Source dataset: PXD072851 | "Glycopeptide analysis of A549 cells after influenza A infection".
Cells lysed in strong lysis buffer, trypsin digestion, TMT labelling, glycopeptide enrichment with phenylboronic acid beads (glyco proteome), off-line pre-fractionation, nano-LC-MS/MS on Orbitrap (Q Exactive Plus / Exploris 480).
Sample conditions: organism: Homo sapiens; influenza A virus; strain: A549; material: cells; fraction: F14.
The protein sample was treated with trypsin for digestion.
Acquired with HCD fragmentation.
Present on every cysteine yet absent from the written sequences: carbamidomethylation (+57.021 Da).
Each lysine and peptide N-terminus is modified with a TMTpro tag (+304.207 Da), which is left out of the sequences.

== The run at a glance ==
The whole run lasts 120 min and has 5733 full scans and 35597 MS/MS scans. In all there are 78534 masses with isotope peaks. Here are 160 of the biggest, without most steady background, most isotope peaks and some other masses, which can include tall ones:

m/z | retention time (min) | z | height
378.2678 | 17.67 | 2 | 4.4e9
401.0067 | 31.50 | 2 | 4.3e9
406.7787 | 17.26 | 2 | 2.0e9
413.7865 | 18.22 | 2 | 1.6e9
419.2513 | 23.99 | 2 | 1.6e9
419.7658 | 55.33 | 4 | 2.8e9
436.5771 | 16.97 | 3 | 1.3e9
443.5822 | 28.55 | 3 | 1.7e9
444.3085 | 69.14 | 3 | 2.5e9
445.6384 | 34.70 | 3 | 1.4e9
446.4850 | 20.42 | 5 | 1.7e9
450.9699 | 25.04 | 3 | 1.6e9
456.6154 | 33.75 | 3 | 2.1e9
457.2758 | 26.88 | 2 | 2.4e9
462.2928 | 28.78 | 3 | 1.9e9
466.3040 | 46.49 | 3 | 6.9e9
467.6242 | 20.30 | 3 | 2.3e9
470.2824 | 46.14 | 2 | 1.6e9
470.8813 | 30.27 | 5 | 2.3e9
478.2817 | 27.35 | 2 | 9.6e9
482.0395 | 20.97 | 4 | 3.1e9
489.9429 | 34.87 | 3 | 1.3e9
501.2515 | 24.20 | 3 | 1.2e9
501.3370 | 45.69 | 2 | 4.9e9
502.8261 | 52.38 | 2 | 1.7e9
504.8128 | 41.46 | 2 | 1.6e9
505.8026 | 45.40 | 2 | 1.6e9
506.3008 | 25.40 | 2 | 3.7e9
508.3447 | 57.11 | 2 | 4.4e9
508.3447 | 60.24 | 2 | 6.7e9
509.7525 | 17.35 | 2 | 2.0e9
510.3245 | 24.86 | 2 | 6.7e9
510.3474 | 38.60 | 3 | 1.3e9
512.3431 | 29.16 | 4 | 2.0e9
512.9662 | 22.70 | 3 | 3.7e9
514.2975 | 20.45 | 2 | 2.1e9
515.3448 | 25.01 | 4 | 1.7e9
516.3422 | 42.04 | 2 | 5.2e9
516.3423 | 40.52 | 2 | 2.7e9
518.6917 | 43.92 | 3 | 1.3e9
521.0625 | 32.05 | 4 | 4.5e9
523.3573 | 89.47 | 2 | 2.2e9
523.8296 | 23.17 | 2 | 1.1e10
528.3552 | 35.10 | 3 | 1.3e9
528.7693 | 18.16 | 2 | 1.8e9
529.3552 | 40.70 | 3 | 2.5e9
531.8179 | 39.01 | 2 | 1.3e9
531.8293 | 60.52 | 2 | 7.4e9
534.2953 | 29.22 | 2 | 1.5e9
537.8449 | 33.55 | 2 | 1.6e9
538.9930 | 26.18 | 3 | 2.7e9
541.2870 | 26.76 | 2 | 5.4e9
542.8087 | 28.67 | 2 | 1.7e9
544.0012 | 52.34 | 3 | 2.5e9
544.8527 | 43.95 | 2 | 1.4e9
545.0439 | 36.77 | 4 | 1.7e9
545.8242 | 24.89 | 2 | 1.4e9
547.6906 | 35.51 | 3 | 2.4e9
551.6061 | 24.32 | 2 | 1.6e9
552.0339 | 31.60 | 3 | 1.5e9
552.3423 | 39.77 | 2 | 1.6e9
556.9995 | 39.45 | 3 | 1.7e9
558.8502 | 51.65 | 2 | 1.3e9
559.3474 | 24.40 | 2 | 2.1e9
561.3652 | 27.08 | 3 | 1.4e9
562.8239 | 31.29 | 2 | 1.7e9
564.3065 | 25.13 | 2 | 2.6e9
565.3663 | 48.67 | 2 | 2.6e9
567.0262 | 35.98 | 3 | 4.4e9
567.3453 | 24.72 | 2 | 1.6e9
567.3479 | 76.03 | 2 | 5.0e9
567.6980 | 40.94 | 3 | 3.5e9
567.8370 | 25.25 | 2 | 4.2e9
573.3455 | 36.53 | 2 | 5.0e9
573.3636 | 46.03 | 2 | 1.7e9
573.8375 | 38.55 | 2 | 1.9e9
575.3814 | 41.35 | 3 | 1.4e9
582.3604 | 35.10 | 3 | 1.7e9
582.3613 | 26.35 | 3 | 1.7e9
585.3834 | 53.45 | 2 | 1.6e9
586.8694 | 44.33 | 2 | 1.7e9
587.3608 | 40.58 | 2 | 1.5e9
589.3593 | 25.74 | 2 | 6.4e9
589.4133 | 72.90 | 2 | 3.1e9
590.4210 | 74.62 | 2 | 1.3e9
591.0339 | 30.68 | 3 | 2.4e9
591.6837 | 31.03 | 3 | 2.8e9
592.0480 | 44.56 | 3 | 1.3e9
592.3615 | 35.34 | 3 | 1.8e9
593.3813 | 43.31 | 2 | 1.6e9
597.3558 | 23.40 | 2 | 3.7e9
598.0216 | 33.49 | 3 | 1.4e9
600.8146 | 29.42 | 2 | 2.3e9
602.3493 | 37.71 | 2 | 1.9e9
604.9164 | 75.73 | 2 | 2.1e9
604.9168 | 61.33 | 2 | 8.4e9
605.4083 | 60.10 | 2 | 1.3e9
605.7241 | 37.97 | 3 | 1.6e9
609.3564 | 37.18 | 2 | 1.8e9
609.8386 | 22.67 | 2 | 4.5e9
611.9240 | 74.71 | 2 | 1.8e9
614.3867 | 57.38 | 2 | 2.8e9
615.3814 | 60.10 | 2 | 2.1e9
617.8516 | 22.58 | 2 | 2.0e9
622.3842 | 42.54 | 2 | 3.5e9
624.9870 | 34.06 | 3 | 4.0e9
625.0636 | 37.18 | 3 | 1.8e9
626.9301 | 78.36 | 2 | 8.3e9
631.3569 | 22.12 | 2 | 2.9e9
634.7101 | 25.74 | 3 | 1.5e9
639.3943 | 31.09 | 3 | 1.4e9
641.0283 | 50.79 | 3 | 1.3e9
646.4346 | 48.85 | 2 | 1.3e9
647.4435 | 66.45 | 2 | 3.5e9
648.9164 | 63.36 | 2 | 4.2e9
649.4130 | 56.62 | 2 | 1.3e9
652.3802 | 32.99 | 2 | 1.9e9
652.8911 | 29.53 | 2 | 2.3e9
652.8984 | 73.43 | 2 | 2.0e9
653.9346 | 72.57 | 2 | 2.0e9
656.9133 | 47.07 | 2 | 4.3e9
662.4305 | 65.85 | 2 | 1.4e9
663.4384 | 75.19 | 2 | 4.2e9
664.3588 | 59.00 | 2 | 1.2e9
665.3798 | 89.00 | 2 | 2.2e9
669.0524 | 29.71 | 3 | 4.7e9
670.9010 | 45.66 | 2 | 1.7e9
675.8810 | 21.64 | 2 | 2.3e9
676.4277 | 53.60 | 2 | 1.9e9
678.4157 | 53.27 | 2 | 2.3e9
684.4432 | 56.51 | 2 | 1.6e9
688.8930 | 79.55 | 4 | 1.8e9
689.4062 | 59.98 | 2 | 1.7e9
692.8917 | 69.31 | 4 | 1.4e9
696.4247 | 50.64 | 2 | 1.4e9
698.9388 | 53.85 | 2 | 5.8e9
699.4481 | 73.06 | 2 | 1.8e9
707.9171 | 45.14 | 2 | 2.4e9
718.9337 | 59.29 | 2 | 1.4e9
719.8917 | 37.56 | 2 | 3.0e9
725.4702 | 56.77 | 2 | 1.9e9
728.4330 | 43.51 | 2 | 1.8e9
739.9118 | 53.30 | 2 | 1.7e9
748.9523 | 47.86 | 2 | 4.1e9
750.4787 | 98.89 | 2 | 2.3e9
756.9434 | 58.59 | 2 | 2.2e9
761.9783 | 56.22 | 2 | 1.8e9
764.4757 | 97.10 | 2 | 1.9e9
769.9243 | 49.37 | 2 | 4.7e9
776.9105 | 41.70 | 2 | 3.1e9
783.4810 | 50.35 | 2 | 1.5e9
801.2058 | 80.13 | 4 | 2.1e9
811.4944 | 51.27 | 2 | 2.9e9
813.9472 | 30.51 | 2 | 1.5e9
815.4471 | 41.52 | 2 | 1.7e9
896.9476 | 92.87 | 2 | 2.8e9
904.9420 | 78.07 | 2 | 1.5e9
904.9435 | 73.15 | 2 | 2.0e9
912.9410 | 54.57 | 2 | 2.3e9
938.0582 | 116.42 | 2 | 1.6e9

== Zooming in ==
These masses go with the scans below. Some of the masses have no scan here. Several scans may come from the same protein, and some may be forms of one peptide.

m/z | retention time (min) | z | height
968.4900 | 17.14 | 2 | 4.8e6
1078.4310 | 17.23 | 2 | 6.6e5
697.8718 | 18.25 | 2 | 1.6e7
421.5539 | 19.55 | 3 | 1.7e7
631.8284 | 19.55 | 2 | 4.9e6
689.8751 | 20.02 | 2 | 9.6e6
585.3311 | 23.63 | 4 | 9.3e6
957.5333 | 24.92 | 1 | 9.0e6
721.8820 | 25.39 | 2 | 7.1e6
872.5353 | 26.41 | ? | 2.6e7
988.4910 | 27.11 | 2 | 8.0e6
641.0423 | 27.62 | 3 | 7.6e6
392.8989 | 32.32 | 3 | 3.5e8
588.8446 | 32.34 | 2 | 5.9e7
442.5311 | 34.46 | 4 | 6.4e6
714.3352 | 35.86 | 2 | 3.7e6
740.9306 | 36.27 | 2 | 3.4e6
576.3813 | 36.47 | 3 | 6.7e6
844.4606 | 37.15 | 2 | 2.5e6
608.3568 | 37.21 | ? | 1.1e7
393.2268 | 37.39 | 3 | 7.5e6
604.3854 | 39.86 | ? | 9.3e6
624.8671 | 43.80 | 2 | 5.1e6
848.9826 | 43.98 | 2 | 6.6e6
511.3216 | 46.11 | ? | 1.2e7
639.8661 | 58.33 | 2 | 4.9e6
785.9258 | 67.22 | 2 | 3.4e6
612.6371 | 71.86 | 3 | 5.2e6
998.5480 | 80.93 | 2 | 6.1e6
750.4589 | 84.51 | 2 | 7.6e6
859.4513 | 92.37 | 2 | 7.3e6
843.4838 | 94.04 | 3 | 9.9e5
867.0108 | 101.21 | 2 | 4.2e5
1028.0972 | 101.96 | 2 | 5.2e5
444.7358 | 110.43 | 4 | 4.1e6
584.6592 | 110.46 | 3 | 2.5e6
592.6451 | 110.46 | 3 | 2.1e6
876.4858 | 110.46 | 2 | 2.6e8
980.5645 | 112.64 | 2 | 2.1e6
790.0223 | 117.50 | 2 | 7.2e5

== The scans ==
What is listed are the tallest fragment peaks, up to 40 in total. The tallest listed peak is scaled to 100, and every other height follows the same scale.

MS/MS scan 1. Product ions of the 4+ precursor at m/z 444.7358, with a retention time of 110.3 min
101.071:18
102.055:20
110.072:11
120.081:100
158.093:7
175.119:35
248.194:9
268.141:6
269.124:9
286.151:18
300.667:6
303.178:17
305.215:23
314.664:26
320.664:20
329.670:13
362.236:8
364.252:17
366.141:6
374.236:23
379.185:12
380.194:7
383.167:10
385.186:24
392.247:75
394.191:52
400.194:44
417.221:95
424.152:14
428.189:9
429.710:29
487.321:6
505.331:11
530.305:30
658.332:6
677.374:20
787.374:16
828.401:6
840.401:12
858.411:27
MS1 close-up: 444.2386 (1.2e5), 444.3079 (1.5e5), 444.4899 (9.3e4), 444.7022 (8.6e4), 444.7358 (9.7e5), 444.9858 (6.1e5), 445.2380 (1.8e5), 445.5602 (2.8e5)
Match: SLEEAIQFINQR + an aluminium ion in place of three protons (+23.958 Da) (site open)
Assignment confidence: fairly confident
Fragment annotation: imm. Q (101.07) | imm. E (102.06) | imm. F (120.08) | y1-NH3 (158.09) | y1 (175.12) | y2-NH3 (286.15) | y2 (303.18) | whole tag (305.22) | a1 (364.25) | b1 (392.25) | y3-NH3 (400.19) | y3 (417.22) | b2-H2O (487.32) | b2 (505.33) | y4 (530.31) | b3 (658.33) | y5 (677.37) | b4 (787.37) | b5-H2O (840.40) | b5 (858.41)

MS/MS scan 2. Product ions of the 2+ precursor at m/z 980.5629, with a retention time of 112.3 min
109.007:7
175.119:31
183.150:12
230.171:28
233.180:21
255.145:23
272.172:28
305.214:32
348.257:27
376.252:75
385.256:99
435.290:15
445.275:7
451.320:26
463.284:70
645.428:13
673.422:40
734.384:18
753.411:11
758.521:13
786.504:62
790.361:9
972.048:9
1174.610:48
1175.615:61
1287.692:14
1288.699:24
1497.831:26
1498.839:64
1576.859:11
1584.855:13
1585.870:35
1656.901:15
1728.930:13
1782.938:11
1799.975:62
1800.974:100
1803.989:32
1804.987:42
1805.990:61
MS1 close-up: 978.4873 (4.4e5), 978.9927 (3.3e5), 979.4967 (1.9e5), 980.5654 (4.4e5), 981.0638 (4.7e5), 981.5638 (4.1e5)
Match: ASPILPITEFSDIPR
Assignment confidence: confident
Fragment annotation: y1 (175.12) | y2-NH3 (255.15) | y2 (272.17) | whole tag (305.21) | a1 (348.26) | b1 (376.25) | y3 (385.26) | a2 (435.29) | b2-H2O (445.28) | b2 (463.28) | a4 (645.43) | b4 (673.42) | y6 (734.38) | b5 (786.50) | p-NH3++ (972.05) | y10 (1174.61) | y10 13C (1175.62) | y11 (1287.69) | y13 (1497.83) | y14 (1584.86)

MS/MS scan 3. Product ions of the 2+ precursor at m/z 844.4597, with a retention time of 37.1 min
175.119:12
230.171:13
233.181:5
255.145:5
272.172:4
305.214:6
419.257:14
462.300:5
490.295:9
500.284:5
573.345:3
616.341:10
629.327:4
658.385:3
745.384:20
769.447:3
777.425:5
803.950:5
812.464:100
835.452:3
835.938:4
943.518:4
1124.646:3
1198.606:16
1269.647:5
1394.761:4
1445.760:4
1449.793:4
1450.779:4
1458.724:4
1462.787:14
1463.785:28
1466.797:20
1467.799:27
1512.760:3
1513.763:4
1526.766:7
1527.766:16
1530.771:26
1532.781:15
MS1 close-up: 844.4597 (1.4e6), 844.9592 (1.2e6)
Match: NAPAAVDEGSISPR
Assignment confidence: fairly confident
Fragment annotation: y1 (175.12) | y2-NH3 (255.15) | y2 (272.17) | whole tag (305.21) | b1 (419.26) | a2 (462.30) | b2 (490.30) | y6 (616.34) | b4 (658.39) | y7 (745.38) | p-H2O++ (835.45) | p-NH3++ (835.94) | b7 (943.52) | y12 (1198.61) | y13 (1269.65)

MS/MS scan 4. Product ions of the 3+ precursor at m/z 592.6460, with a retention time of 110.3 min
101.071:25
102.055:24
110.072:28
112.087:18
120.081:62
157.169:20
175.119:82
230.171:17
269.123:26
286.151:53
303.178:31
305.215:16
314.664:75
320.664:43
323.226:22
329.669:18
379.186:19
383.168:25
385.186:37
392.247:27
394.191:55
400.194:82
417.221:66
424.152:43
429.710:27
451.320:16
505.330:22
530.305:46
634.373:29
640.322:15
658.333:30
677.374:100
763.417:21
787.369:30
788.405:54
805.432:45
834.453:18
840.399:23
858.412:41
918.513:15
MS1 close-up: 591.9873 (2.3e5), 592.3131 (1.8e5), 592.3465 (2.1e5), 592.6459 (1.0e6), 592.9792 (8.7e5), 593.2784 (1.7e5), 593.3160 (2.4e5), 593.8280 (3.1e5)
Same neutral mass as scan 1, in a different charge state and at about the same time. Recurring here: scan 1's b3, b4, b5, y1, y2, y3, y4 and y5.
Match: SLEEAIQFINQR and an aluminium ion in place of three protons (+23.958 Da), position not fixed by the fragments
Assignment confidence: fairly confident
Fragment annotation: imm. Q (101.07) | imm. E (102.06) | imm. R-NH3 (112.09) | imm. F (120.08) | y1 (175.12) | y2-NH3 (286.15) | y2 (303.18) | whole tag (305.22) | b1 (392.25) | y3-NH3 (400.19) | y3 (417.22) | b2 (505.33) | y4 (530.31) | b3-H2O (640.32) | b3 (658.33) | y5 (677.37) | b4 (787.37) | y6-NH3 (788.41) | y6 (805.43) | b5-H2O (840.40) | b5 (858.41) | y7 (918.51)

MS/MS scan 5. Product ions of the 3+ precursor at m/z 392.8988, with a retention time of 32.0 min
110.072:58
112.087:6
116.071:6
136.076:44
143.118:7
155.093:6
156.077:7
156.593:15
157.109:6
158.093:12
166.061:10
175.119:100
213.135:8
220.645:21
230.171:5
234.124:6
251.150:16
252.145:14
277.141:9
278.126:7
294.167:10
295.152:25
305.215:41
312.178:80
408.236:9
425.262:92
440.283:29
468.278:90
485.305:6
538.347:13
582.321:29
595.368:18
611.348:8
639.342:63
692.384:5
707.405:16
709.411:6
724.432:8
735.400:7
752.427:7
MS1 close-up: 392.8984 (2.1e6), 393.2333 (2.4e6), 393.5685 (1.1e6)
Match: YNGLIHR
Assignment confidence: confident
Fragment annotation: imm. H (110.07) | imm. R-NH3 (112.09) | imm. Y (136.08) | y2++ (156.59) | y1-H2O (157.11) | y1-NH3 (158.09) | y1 (175.12) | y3++ (213.14) | internal IH (251.15) | y2-H2O (294.17) | y2-NH3 (295.15) | whole tag (305.22) | y2 (312.18) | y3-NH3 (408.24) | y3 (425.26) | a1 (440.28) | b1 (468.28) | y4 (538.35) | b2 (582.32) | y5 (595.37) | a3 (611.35) | b3 (639.34) | y6-NH3 (692.38) | y6 (709.41) | a4 (724.43) | b4-NH3 (735.40) | b4 (752.43)

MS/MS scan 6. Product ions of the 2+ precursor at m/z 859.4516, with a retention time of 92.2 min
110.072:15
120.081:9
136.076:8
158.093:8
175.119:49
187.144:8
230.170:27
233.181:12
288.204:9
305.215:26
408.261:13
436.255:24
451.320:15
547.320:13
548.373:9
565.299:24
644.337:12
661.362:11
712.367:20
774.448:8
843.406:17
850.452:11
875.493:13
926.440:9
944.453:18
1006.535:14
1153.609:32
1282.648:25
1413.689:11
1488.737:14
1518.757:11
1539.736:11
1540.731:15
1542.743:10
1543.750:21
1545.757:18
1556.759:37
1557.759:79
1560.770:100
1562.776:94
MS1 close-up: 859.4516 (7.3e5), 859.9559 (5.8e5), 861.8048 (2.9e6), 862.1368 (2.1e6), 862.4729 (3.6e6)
Match: MEFMTINGTTLR
Assignment confidence: confident
Fragment annotation: imm. F (120.08) | y1-NH3 (158.09) | y1 (175.12) | y2 (288.20) | whole tag (305.22) | a1 (408.26) | b1 (436.26) | y5 (547.32) | b2 (565.30) | y6-NH3 (644.34) | y6 (661.36) | b3 (712.37) | y7 (774.45) | b4 (843.41) | p-H2O++ (850.45) | y8 (875.49) | b5-H2O (926.44) | b5 (944.45) | y9 (1006.54) | y10 (1153.61) | y11 (1282.65)

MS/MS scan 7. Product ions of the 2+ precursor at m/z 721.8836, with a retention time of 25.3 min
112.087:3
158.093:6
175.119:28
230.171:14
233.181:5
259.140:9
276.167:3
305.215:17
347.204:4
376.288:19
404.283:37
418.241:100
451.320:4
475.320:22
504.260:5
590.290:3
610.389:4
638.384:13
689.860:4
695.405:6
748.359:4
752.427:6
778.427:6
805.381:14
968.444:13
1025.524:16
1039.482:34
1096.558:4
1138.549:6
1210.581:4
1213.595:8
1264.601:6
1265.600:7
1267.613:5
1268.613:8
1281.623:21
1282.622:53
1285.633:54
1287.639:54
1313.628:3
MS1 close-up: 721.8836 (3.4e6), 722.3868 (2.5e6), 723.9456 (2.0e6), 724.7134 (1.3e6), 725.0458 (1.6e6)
Match: VAYGGTGDAATR
Assignment confidence: confident
Fragment annotation: imm. R-NH3 (112.09) | y1-NH3 (158.09) | y1 (175.12) | y2-NH3 (259.14) | y2 (276.17) | whole tag (305.22) | y3 (347.20) | a1 (376.29) | b1 (404.28) | y4 (418.24) | b2 (475.32) | y6 (590.29) | a3 (610.39) | b3 (638.38) | b4 (695.41) | y8 (748.36) | b5 (752.43) | y9 (805.38) | y10 (968.44) | b8 (1025.52) | y11 (1039.48) | b9 (1096.56)

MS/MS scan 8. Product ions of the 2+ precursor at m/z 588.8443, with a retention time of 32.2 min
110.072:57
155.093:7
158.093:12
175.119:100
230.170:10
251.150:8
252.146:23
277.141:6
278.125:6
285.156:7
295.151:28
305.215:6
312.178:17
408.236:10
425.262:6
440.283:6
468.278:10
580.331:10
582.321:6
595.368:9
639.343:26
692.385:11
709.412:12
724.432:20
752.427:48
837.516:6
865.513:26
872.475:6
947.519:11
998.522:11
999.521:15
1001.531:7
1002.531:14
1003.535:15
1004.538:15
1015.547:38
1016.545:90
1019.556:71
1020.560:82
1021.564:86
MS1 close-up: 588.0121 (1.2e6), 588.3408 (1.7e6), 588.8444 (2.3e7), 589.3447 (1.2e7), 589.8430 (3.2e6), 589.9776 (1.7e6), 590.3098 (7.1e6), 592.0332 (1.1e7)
Same neutral mass as scan 5, in a different charge state and at about the same time. Shared peaks include scan 5's b2, b3, b4, y1, y2, y3, y5 and y6.
Match: YNGLIHR
Assignment confidence: confident
Fragment annotation: imm. H (110.07) | y1-NH3 (158.09) | y1 (175.12) | internal IH (251.15) | internal NGL (285.16) | y2-NH3 (295.15) | whole tag (305.22) | y2 (312.18) | y3-NH3 (408.24) | y3 (425.26) | a1 (440.28) | b1 (468.28) | p-NH3++ (580.33) | b2 (582.32) | y5 (595.37) | b3 (639.34) | y6-NH3 (692.39) | y6 (709.41) | a4 (724.43) | b4 (752.43) | a5 (837.52) | b5 (865.51)

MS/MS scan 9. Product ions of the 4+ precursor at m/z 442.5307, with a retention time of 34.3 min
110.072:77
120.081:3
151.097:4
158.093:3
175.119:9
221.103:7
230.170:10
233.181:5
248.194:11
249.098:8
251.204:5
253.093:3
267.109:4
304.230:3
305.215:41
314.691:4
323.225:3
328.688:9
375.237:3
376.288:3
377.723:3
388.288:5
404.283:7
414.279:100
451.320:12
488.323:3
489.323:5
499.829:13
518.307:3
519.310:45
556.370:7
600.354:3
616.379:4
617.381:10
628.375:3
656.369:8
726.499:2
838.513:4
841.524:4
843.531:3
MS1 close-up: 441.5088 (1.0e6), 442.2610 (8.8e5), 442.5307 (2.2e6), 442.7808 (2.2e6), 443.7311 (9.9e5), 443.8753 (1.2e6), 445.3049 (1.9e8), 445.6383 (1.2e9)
Match: VDHLDKK
Assignment confidence: confident
Fragment annotation: imm. H (110.07) | internal DH (253.09) | whole tag (305.22) | b3++ (328.69) | a1 (376.29) | b1 (404.28) | y1 (451.32) | y3++ (499.83) | b2 (519.31) | y4++ (556.37) | a3 (628.38) | b3 (656.37)

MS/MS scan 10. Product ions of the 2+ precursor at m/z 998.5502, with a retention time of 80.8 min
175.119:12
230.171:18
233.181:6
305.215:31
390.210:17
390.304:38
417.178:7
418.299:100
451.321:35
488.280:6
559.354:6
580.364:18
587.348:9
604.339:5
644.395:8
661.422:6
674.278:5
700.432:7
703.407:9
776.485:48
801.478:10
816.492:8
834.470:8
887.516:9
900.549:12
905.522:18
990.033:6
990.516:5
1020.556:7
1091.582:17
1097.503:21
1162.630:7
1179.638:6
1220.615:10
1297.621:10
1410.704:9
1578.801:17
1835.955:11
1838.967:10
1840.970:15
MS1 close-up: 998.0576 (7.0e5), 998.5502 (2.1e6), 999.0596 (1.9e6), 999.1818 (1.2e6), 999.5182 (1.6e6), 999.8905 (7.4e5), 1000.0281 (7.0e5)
Match: LPEW(kyn)AADEPVEK
Assignment confidence: fairly confident
Fragment annotation: whole tag (305.22) | a1 (390.30) | internal PEW(kyn) (417.18) | b1 (418.30) | y1 (451.32) | y2 (580.36) | b3 (644.40) | y3-H2O (661.42) | internal PEW(kyn)AAD (674.28) | y4 (776.49) | b4 (834.47) | y5-H2O (887.52) | p-NH3++ (990.03) | y6 (1020.56) | b7 (1091.58) | y8 (1162.63) | b8 (1220.62) | y11 (1578.80)

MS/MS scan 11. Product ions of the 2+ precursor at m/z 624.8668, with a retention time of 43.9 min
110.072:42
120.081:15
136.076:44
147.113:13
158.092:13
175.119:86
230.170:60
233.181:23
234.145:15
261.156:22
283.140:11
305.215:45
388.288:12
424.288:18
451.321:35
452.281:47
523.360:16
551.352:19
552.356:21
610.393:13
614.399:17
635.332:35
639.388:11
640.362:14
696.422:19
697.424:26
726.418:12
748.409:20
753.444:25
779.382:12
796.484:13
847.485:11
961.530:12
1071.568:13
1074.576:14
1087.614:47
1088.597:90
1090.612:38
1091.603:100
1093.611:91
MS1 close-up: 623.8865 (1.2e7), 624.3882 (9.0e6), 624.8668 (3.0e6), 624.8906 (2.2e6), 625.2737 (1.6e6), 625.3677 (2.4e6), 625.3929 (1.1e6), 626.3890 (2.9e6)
Match: SNEIVNIR
Assignment confidence: confident
Fragment annotation: y1-NH3 (158.09) | y1 (175.12) | whole tag (305.22) | y5 (614.40) | b3 (635.33) | y6-NH3 (726.42) | b5 (847.49) | b6 (961.53)

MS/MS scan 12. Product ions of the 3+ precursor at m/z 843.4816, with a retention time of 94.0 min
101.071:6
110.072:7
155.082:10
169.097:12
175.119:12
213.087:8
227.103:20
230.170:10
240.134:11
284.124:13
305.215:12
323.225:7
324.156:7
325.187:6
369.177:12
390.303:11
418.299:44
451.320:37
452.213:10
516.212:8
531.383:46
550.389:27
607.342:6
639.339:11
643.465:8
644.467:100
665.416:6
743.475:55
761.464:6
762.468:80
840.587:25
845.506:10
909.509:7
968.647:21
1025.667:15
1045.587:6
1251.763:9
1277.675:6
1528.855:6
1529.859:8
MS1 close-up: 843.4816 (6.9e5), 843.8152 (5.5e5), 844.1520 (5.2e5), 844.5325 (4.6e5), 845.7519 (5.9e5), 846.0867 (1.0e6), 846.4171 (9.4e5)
Match: IILPVQGPEPAAEM(ox)PDVK
Assignment confidence: confident
Fragment annotation: imm. Q (101.07) | internal GP (155.08) | internal PA (169.10) | internal PD (213.09) | internal PE (227.10) | internal PAA (240.13) | internal GPE (284.12) | whole tag (305.22) | internal PEP (324.16) | internal PVQ (325.19) | internal EPAA (369.18) | a1 (390.30) | b1 (418.30) | y1 (451.32) | internal PAAEM(ox) (516.21) | b2 (531.38) | y2 (550.39) | y9-CH4SO++ (607.34) | y9++ (639.34) | b3 (644.47) | y3 (665.42) | y4 (762.47) | b5 (840.59) | y5-CH4SO (845.51) | y5 (909.51) | b6 (968.65) | b7 (1025.67) | y7-CH4SO (1045.59) | b9 (1251.76) | y9 (1277.68)

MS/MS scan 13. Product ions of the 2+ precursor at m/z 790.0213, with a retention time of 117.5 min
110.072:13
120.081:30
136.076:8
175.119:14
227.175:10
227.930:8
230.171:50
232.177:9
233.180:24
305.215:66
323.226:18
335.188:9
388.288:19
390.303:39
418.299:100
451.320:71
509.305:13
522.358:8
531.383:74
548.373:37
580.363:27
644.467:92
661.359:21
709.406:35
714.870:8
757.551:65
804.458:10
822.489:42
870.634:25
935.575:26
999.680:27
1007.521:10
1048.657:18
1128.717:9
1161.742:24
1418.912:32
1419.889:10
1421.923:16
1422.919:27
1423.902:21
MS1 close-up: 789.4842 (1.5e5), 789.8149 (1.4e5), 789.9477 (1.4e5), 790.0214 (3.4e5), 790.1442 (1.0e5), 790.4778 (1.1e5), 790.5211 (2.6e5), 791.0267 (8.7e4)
Match: ILLLLEEK
Assignment confidence: confident
Fragment annotation: internal LL (227.18) | whole tag (305.22) | a1 (390.30) | b1 (418.30) | y1 (451.32) | b2 (531.38) | y2 (580.36) | b3 (644.47) | y3 (709.41) | b4 (757.55) | y4 (822.49) | b5 (870.63) | y5 (935.58) | b6 (999.68) | y6 (1048.66) | b7 (1128.72) | y7 (1161.74)

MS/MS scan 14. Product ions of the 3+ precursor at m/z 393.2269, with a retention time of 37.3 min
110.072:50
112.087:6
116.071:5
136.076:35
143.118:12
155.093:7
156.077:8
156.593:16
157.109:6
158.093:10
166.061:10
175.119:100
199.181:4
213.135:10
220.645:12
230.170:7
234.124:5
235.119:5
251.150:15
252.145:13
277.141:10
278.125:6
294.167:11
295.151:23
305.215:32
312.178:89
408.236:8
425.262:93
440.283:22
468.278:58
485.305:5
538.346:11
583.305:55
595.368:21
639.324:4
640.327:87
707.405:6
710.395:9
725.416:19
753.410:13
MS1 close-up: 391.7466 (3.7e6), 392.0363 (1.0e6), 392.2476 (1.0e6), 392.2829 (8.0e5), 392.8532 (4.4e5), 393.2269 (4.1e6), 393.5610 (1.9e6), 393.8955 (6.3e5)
Against scan 5, the neutral mass is about 0.98 Da heavier. Recurring here: scan 5's b1, y1, y2, y2++, y3, y3++, y4 and y5. Shifted by that mass: scan 5's b2 to 583.31, b3 to 640.33, b4 to 753.41, y6 to 710.40.
Match: YN(deam)GLIHR
Assignment confidence: confident
Fragment annotation: imm. H (110.07) | imm. R-NH3 (112.09) | imm. Y (136.08) | y2++ (156.59) | y1-H2O (157.11) | y1-NH3 (158.09) | y1 (175.12) | y3++ (213.14) | internal IH (251.15) | y2-H2O (294.17) | y2-NH3 (295.15) | whole tag (305.22) | y2 (312.18) | y3-NH3 (408.24) | y3 (425.26) | a1 (440.28) | b1 (468.28) | y4 (538.35) | b2 (583.31) | y5 (595.37) | b3 (640.33) | y6 (710.40) | a4 (725.42) | b4 (753.41)

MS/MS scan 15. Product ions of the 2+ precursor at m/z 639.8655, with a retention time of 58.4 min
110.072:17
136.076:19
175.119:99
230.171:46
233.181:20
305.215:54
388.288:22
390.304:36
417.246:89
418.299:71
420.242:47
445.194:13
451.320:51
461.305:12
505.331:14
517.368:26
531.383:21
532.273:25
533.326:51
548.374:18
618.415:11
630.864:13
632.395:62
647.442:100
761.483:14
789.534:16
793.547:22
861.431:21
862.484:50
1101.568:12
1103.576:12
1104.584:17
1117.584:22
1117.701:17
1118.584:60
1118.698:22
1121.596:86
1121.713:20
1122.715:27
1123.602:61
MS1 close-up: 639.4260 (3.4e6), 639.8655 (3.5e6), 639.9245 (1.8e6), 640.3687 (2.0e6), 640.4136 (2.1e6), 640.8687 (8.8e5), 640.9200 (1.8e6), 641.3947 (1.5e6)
Match: ILSEDIER
Assignment confidence: confident
Fragment annotation: y1 (175.12) | whole tag (305.22) | a1 (390.30) | y3 (417.25) | b1 (418.30) | internal LSED (445.19) | b2 (531.38) | y4 (532.27) | b3 (618.42) | p-H2O++ (630.86) | y7 (861.43) | b5 (862.48)

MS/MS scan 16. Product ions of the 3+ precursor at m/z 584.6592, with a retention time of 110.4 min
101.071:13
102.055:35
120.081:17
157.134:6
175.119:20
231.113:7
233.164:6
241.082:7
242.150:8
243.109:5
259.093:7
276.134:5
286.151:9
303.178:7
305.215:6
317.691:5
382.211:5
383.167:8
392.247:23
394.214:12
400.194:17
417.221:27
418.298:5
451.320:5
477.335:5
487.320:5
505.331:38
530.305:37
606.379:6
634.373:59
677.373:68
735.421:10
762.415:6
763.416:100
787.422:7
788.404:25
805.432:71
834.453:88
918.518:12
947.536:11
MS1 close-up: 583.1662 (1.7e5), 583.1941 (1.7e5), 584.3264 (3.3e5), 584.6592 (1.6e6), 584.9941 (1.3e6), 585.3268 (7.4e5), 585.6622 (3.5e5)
Against scan 1, this peptide measures about 23.96 Da lighter. Recurring here: that scan's b1, b2, y1, y2, y3, y4 and y5. Shifted by that mass: scan 1's b3 to 634.37, b4 to 763.42, b5 to 834.45.
Match: SLEEAIQFINQR
Assignment confidence: confident
Fragment annotation: imm. Q (101.07) | imm. E (102.06) | imm. F (120.08) | y1 (175.12) | internal EE-H2O (241.08) | internal IQ (242.15) | internal NQ (243.11) | internal EE (259.09) | internal QF (276.13) | y2-NH3 (286.15) | y2 (303.18) | whole tag (305.22) | b1 (392.25) | y3-NH3 (400.19) | y3 (417.22) | a2 (477.34) | b2-H2O (487.32) | b2 (505.33) | y4 (530.31) | a3 (606.38) | b3 (634.37) | y5 (677.37) | a4 (735.42) | b4 (763.42) | y6-NH3 (788.40) | y6 (805.43) | b5 (834.45) | y7 (918.52) | b6 (947.54)

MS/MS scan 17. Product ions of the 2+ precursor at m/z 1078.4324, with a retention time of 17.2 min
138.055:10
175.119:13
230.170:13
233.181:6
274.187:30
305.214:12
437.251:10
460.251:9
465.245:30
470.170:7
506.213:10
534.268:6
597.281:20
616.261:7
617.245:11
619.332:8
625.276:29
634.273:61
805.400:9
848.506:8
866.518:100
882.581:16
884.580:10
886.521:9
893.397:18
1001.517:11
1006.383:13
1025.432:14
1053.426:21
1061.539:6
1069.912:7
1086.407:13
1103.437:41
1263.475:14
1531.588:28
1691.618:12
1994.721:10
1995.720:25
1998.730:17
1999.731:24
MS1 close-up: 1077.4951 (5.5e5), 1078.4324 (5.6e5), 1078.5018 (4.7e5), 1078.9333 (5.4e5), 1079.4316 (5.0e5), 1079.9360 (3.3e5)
Match: CCPGNCPPCDQNCGR
Assignment confidence: confident
Fragment annotation: y1 (175.12) | whole tag (305.21) | a1 (437.25) | b1 (465.25) | internal PPCD (470.17) | y4 (506.21) | a2 (597.28) | y5-NH3 (617.25) | b2 (625.28) | y5 (634.27) | b5 (893.40) | y8 (1006.38) | a6 (1025.43) | b6 (1053.43) | p-NH3++ (1069.91) | y9-NH3 (1086.41) | y9 (1103.44) | y10 (1263.48) | y13 (1531.59) | y14 (1691.62)

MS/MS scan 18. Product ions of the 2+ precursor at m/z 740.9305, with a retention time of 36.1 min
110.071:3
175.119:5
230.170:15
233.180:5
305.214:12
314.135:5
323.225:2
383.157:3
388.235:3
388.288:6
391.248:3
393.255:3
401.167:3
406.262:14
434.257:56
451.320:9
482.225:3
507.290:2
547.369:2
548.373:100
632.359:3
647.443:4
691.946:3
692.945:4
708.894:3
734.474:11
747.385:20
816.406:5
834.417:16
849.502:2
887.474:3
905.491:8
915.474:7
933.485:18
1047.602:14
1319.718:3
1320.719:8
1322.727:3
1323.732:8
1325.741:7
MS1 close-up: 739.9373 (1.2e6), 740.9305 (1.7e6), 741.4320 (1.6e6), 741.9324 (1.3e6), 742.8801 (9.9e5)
Match: EPTDSVPK
Assignment confidence: confident
Fragment annotation: whole tag (305.21) | internal PTD (314.14) | internal PTDS (401.17) | a1 (406.26) | b1 (434.26) | y1 (451.32) | y2 (548.37) | b3 (632.36) | y3 (647.44) | y4 (734.47) | b4 (747.39) | b5-H2O (816.41) | b5 (834.42) | y5 (849.50) | a6 (905.49) | b6-H2O (915.47) | b6 (933.49) | y7 (1047.60)

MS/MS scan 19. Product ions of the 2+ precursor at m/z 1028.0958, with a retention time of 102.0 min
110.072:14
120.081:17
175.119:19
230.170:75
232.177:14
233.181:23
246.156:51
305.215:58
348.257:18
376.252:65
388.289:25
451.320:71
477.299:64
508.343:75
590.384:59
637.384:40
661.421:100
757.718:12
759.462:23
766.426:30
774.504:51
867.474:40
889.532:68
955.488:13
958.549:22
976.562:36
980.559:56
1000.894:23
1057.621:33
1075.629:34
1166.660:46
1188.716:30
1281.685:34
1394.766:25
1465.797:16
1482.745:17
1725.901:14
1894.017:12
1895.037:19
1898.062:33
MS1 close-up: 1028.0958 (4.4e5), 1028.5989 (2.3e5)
Match: ATLALDSVLTEEGK
Assignment confidence: confident
Fragment annotation: whole tag (305.22) | a1 (348.26) | b1 (376.25) | y1 (451.32) | b2 (477.30) | y2 (508.34) | b3 (590.38) | y3 (637.38) | b4 (661.42) | y4 (766.43) | b5 (774.50) | y5 (867.47) | b6 (889.53) | b7-H2O (958.55) | b7 (976.56) | y6 (980.56) | b8-H2O (1057.62) | b8 (1075.63) | y8 (1166.66) | b9 (1188.72) | y9 (1281.69) | y10 (1394.77) | y11 (1465.80)

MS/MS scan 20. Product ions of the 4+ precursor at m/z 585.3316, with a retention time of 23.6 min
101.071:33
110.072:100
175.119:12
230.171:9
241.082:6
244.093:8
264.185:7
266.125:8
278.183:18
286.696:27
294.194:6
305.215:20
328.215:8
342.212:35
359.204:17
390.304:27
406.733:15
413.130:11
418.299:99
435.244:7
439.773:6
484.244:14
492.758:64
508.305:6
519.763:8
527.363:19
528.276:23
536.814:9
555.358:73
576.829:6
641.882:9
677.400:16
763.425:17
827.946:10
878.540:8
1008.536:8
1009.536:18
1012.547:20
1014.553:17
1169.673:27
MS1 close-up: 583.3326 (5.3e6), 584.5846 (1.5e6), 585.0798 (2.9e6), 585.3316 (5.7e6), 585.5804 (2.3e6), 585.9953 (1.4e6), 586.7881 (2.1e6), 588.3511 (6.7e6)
Match: IHQEGDALPGHSKPSR selected as M+1
Assignment confidence: confident
Fragment annotation: imm. Q (101.07) | imm. H (110.07) | y1 (175.12) | internal GDA (244.09) | internal HQ (266.13) | b2++ (278.18) | whole tag (305.22) | b3++ (342.21) | y3 (359.20) | a1 (390.30) | b4++ (406.73) | b1 (418.30) | b5++ (435.24) | y5++ (439.77) | b6-NH3++ (484.24) | b6++ (492.76) | y6++ (508.31) | b7-NH3++ (519.76) | a2 (527.36) | b7++ (528.28) | y7++ (536.81) | b2 (555.36) | y8-NH3++ (576.83) | y9++ (641.88) | y10++ (677.40) | y12++ (763.43) | y13++ (827.95) | y5 (878.54) | y8 (1169.67)

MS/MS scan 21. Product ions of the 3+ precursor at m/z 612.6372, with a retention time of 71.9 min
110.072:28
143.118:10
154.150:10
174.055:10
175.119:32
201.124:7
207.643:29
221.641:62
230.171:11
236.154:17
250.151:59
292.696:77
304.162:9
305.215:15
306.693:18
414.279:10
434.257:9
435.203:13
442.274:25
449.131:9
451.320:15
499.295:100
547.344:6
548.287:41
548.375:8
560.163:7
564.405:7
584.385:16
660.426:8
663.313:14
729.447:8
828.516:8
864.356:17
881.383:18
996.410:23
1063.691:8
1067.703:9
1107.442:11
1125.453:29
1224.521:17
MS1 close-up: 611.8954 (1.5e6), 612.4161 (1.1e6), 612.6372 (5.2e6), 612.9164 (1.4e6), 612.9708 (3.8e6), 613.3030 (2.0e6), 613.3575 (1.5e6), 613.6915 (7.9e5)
Match: HGIVEDW(diox)DLMER
Assignment confidence: fairly confident
Fragment annotation: imm. H (110.07) | y1 (175.12) | b1++ (221.64) | b2++ (250.15) | y2 (304.16) | whole tag (305.22) | b3++ (306.69) | a1 (414.28) | y3 (435.20) | b1 (442.27) | internal DW(diox)D (449.13) | b2 (499.30) | y4 (548.29) | a3 (584.39) | y5 (663.31) | y6-NH3 (864.36) | y6 (881.38) | y7 (996.41) | y8-H2O (1107.44) | y8 (1125.45) | y9 (1224.52)

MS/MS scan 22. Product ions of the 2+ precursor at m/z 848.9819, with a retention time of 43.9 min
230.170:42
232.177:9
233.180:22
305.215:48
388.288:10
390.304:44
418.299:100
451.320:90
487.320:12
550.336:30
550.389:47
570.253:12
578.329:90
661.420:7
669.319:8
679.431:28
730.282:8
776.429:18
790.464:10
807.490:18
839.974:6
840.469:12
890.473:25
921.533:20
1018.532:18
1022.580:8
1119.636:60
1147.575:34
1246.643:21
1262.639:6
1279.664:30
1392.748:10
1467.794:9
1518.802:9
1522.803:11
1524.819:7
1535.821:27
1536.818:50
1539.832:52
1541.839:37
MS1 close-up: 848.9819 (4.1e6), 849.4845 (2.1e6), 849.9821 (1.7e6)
Match: LCPTNQEVK
Assignment confidence: confident
Fragment annotation: whole tag (305.22) | a1 (390.30) | b1 (418.30) | y1 (451.32) | a2 (550.34) | y2 (550.39) | internal PTNQE (570.25) | b2 (578.33) | y3-H2O (661.42) | internal PTNQEV (669.32) | y3 (679.43) | b4 (776.43) | y4-NH3 (790.46) | y4 (807.49) | p-H2O++ (839.97) | p-NH3++ (840.47) | b5 (890.47) | y5 (921.53) | b6 (1018.53) | y6 (1022.58) | y7 (1119.64) | b7 (1147.58) | b8 (1246.64) | y8-NH3 (1262.64) | y8 (1279.66)

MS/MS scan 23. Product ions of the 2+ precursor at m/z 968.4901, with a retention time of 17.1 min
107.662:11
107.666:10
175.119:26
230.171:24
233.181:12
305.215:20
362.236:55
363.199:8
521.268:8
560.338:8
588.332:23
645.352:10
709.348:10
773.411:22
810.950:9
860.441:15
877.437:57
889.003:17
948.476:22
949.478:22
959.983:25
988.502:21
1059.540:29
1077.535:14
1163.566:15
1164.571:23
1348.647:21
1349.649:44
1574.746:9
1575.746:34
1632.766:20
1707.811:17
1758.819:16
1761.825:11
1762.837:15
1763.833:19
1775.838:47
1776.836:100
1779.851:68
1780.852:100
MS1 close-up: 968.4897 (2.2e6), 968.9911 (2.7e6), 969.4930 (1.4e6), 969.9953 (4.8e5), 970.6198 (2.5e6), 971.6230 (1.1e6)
Match: GPEGQSQAPASTSASTR
Assignment confidence: confident
Fragment annotation: y1 (175.12) | whole tag (305.22) | b1 (362.24) | y3 (363.20) | y5 (521.27) | a3 (560.34) | b3 (588.33) | b4 (645.35) | y7 (709.35) | b5 (773.41) | b6 (860.44) | y9 (877.44) | y10 (948.48) | y10 13C (949.48) | p-NH3++ (959.98) | b7 (988.50) | b8 (1059.54) | y12 (1163.57) | y14 (1348.65) | y16 (1574.75)

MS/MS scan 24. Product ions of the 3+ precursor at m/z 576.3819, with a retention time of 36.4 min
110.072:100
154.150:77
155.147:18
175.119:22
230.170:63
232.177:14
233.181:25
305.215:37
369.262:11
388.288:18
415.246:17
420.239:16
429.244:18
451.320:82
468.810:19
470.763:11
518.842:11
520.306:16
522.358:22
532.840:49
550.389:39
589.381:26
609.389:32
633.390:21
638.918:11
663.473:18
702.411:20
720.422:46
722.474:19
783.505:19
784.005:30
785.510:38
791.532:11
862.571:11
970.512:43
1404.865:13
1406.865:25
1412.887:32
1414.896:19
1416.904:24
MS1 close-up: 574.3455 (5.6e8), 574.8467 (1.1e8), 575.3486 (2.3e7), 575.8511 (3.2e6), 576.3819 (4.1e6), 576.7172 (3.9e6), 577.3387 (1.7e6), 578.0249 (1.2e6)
Match: KQAQIVK
Assignment confidence: confident
Fragment annotation: whole tag (305.22) | b1++ (369.26) | y1 (451.32) | b3++ (468.81) | b4++ (532.84) | y2 (550.39) | b5++ (589.38) | b6++ (638.92) | y3 (663.47) | y4 (791.53) | y5 (862.57)

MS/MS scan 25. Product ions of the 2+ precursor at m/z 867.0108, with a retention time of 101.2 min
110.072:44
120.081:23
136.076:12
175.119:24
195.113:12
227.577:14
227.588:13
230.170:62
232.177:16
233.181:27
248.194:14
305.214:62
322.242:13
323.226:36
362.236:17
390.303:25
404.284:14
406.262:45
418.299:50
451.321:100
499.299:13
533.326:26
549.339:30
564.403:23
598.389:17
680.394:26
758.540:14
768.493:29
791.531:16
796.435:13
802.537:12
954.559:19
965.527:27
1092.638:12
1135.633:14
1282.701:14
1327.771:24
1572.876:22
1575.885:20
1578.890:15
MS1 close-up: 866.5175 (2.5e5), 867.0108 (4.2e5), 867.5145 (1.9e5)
Match: not identified

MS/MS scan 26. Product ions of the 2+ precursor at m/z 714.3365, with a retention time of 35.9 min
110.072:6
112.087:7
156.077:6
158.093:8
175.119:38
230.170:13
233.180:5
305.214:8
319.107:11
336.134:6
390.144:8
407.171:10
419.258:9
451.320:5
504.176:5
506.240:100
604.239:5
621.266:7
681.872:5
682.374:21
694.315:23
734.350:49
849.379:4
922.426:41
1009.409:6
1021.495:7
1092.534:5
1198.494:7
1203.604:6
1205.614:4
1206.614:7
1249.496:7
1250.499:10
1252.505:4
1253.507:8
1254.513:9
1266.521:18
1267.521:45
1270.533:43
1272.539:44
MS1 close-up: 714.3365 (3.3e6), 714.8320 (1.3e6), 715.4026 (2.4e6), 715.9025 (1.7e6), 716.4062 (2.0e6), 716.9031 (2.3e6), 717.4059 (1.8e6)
Match: unknown

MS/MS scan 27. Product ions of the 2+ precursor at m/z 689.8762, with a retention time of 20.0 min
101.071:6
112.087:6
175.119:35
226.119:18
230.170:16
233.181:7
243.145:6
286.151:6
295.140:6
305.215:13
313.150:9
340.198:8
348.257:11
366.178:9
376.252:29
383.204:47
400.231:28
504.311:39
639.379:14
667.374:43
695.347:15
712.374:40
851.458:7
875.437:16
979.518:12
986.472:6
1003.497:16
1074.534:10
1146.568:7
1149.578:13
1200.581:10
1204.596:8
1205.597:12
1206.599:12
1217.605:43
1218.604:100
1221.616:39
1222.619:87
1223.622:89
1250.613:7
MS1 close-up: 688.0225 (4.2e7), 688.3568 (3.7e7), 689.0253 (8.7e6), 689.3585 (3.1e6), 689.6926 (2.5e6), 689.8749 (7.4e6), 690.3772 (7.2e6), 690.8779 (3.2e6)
Match: AQYPSQPQR
Assignment confidence: confident
Fragment annotation: imm. Q (101.07) | imm. R-NH3 (112.09) | y1 (175.12) | internal QP (226.12) | y2-NH3 (286.15) | internal PSQ-H2O (295.14) | whole tag (305.22) | internal PSQ (313.15) | a1 (348.26) | b1 (376.25) | y3-NH3 (383.20) | y3 (400.23) | b2 (504.31) | a3 (639.38) | b3 (667.37) | y6-NH3 (695.35) | y6 (712.37) | b5 (851.46) | y7 (875.44) | b6 (979.52) | y8-NH3 (986.47) | y8 (1003.50)

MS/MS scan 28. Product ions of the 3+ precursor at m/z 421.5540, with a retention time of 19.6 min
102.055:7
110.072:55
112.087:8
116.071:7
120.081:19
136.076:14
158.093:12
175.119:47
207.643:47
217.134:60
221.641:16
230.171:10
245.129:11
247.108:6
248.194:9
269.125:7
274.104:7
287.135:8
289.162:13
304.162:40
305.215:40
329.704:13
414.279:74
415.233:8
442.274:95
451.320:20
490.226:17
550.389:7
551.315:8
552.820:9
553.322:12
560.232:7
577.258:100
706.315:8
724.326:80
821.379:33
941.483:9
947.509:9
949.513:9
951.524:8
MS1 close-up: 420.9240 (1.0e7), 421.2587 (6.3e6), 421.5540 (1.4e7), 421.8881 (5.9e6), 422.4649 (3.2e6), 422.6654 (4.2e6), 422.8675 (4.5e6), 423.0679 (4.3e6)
Match: HPFSGEER
Assignment confidence: confident
Fragment annotation: imm. E (102.06) | imm. H (110.07) | imm. R-NH3 (112.09) | imm. F (120.08) | y1-NH3 (158.09) | y1 (175.12) | internal PF-CO (217.13) | b1++ (221.64) | internal PF (245.13) | internal SGE (274.10) | y2-NH3 (287.14) | y2 (304.16) | whole tag (305.22) | a1 (414.28) | b1 (442.27) | y4 (490.23) | y5-NH3 (560.23) | y5 (577.26) | y6-H2O (706.32) | y6 (724.33) | y7 (821.38) | b6-H2O (941.48)

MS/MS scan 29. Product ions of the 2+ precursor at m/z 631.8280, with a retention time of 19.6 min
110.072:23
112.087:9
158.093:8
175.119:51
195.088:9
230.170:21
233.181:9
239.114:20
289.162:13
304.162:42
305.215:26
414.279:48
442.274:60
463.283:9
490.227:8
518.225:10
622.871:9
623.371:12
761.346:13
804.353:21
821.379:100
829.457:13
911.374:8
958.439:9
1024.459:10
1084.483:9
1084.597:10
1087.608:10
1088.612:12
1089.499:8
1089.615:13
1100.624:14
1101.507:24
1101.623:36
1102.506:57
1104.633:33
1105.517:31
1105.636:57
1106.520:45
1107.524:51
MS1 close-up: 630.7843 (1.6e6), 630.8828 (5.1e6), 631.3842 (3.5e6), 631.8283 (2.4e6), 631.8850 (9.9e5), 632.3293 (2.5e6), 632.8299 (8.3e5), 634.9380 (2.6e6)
The same neutral mass as scan 28, in a different charge state and at about the same time. Shared peaks include that scan's b1, y1, y2, y4 and y7.
Match: HPFSGEER
Assignment confidence: fairly confident
Fragment annotation: imm. H (110.07) | imm. R-NH3 (112.09) | y1-NH3 (158.09) | y1 (175.12) | y2 (304.16) | whole tag (305.22) | a1 (414.28) | b1 (442.27) | y4 (490.23) | internal PFSGE (518.23) | y7-NH3 (804.35) | y7 (821.38)

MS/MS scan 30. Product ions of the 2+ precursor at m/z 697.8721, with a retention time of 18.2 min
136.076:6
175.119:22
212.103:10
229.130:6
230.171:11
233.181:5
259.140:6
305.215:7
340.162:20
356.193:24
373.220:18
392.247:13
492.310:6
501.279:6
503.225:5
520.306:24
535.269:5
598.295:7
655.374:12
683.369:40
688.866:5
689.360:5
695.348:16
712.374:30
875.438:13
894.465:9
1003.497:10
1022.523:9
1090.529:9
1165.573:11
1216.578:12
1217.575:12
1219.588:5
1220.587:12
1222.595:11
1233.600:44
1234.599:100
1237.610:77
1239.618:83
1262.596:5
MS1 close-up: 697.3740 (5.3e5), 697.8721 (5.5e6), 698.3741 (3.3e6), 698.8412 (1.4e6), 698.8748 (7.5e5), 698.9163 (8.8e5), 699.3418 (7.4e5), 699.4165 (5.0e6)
Match: SQYPNQPTR
Assignment confidence: confident
Fragment annotation: imm. Y (136.08) | y1 (175.12) | y2-NH3 (259.14) | whole tag (305.22) | internal PNQ (340.16) | y3-NH3 (356.19) | y3 (373.22) | b1 (392.25) | a2 (492.31) | y4 (501.28) | internal QYPN (503.23) | b2 (520.31) | y5-NH3 (598.30) | a3 (655.37) | b3 (683.37) | p-H2O++ (688.87) | p-NH3++ (689.36) | y6-NH3 (695.35) | y6 (712.37) | y7 (875.44) | b5 (894.47) | y8 (1003.50) | b6 (1022.52)

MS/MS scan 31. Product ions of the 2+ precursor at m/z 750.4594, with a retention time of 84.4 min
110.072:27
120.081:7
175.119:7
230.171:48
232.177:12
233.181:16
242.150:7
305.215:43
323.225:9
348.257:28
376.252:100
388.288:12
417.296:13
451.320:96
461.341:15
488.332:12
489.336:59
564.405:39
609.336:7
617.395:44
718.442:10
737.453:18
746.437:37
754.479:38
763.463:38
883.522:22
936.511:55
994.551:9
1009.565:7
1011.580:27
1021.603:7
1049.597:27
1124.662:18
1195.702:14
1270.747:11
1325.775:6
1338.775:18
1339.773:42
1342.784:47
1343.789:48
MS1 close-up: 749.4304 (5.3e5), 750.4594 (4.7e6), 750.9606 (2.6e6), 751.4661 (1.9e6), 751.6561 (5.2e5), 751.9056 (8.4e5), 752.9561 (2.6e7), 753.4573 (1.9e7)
Match: AIQEW(kyn)LK
Assignment confidence: fairly confident
Fragment annotation: internal IQ (242.15) | whole tag (305.22) | a1 (348.26) | b1 (376.25) | y1 (451.32) | a2 (461.34) | b2 (489.34) | y2 (564.41) | b3 (617.40) | a4 (718.44) | y3-NH3 (737.45) | b4 (746.44) | y3 (754.48) | y4 (883.52) | b5 (936.51) | y5-NH3 (994.55) | y5 (1011.58) | a6 (1021.60) | b6 (1049.60) | y6 (1124.66)

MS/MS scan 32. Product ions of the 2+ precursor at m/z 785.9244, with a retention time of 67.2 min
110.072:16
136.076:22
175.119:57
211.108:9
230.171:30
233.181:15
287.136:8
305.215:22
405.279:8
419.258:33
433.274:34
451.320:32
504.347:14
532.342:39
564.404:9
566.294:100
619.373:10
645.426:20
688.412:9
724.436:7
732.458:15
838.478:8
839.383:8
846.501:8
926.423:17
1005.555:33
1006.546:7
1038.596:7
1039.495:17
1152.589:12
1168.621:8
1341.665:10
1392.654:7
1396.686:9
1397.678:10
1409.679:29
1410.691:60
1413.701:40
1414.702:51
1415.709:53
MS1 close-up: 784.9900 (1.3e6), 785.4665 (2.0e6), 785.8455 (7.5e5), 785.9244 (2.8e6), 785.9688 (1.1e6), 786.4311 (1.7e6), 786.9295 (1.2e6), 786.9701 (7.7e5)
Match: NILSSADYVER
Assignment confidence: confident
Fragment annotation: imm. Y (136.08) | y1 (175.12) | y2-NH3 (287.14) | whole tag (305.22) | b1 (419.26) | a2 (504.35) | b2 (532.34) | y4 (566.29) | b3 (645.43) | b4 (732.46) | y7 (839.38) | y8 (926.42) | b7 (1005.56) | y10 (1152.59) | b8 (1168.62)

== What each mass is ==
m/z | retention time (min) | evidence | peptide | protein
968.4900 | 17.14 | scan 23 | GPEGQSQAPASTSASTR | AKAP13
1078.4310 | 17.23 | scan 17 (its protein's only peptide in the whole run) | CCPGNCPPCDQNCGR | NFXL1 (rests on one peptide)
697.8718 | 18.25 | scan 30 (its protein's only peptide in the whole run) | SQYPNQPTR | NR2F2 (rests on one peptide)
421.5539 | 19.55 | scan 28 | HPFSGEER | AKAP13
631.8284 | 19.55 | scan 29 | HPFSGEER | AKAP13
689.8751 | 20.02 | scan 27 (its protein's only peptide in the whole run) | AQYPSQPQR | NR2F6 (rests on one peptide)
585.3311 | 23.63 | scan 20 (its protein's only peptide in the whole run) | IHQEGDALPGHSKPSR selected as M+1 | KNOP1 (rests on one peptide)
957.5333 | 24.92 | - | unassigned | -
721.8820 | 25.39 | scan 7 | VAYGGTGDAATR | ALDH3A1
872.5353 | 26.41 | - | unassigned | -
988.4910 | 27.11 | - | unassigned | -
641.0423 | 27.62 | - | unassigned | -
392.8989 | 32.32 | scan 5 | YNGLIHR | RPL28
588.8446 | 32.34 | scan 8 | YNGLIHR | RPL28
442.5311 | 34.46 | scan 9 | VDHLDKK | TANC1
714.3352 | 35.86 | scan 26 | unassigned | -
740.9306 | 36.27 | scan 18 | EPTDSVPK | ERCC5
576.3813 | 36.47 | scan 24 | KQAQIVK | TANC1 (or a close relative)
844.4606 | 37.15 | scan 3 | NAPAAVDEGSISPR | ERCC5
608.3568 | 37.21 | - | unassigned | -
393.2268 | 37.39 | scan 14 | YN(deam)GLIHR | RPL28
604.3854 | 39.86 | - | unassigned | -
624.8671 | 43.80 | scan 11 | SNEIVNIR | KIF15
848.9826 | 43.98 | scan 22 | LCPTNQEVK | TANC1
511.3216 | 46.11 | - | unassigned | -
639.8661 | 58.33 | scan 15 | ILSEDIER | KIF15
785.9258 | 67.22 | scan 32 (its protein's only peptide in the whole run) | NILSSADYVER | STX4 (rests on one peptide)
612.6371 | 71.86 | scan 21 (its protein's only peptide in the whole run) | HGIVEDW(diox)DLMER | ACTR3 (rests on one peptide)
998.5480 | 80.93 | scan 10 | LPEW(kyn)AADEPVEK | ALDH3A1
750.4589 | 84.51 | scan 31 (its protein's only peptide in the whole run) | AIQEW(kyn)LK | TKFC (rests on one peptide)
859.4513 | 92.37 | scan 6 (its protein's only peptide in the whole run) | MEFMTINGTTLR | MSH3 (rests on one peptide)
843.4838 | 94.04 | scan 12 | IILPVQGPEPAAEM(ox)PDVK | AKAP13
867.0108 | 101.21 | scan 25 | unassigned | -
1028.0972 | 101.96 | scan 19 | ATLALDSVLTEEGK | AKAP13
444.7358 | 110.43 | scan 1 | SLEEAIQFINQR, carrying an aluminium ion in place of three protons (+23.958 Da) at an undetermined site | ALDH3A1
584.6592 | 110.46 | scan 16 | SLEEAIQFINQR | ALDH3A1
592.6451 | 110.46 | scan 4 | SLEEAIQFINQR, carrying an aluminium ion in place of three protons (+23.958 Da) at an undetermined site | ALDH3A1
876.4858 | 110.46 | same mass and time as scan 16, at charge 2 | SLEEAIQFINQR | ALDH3A1
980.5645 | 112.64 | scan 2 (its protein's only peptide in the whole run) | ASPILPITEFSDIPR | TMPO (rests on one peptide)
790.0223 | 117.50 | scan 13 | ILLLLEEK | AKAP13

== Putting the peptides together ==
- Scans 1, 4, 7, 10 and 16: 3 peptides of Aldehyde dehydrogenase, dimeric NADP-preferring (ALDH3A1, P30838). These scans cover residues 78-89, 303-314 and 347-358 of its 453 residues.
- Scans 3 and 18: 2 peptides of DNA excision repair protein ERCC-5 (ERCC5, P28715). These scans cover residues 373-386 and 466-473 of its 1186 residues.
- Scans 9, 22 and 24: 3 peptides of Protein TANC1 (TANC1, Q9C0D5). These scans cover residues 994-1000, 1399-1407 and 1529-1535 of its 1861 residues. 1 of the peptides could also come from a close relative.
- Scans 11 and 15: 2 peptides of Kinesin-like protein KIF15 (KIF15, Q9NS87). These scans cover residues 250-257 and 1051-1058 of its 1388 residues.
- Scans 12, 13, 19, 23, 28 and 29: 5 peptides of A-kinase anchor protein 13 (AKAP13, Q12802). These scans cover residues 900-913, 1335-1352, 1632-1639, 2372-2379 and 2756-2772 of its 2813 residues.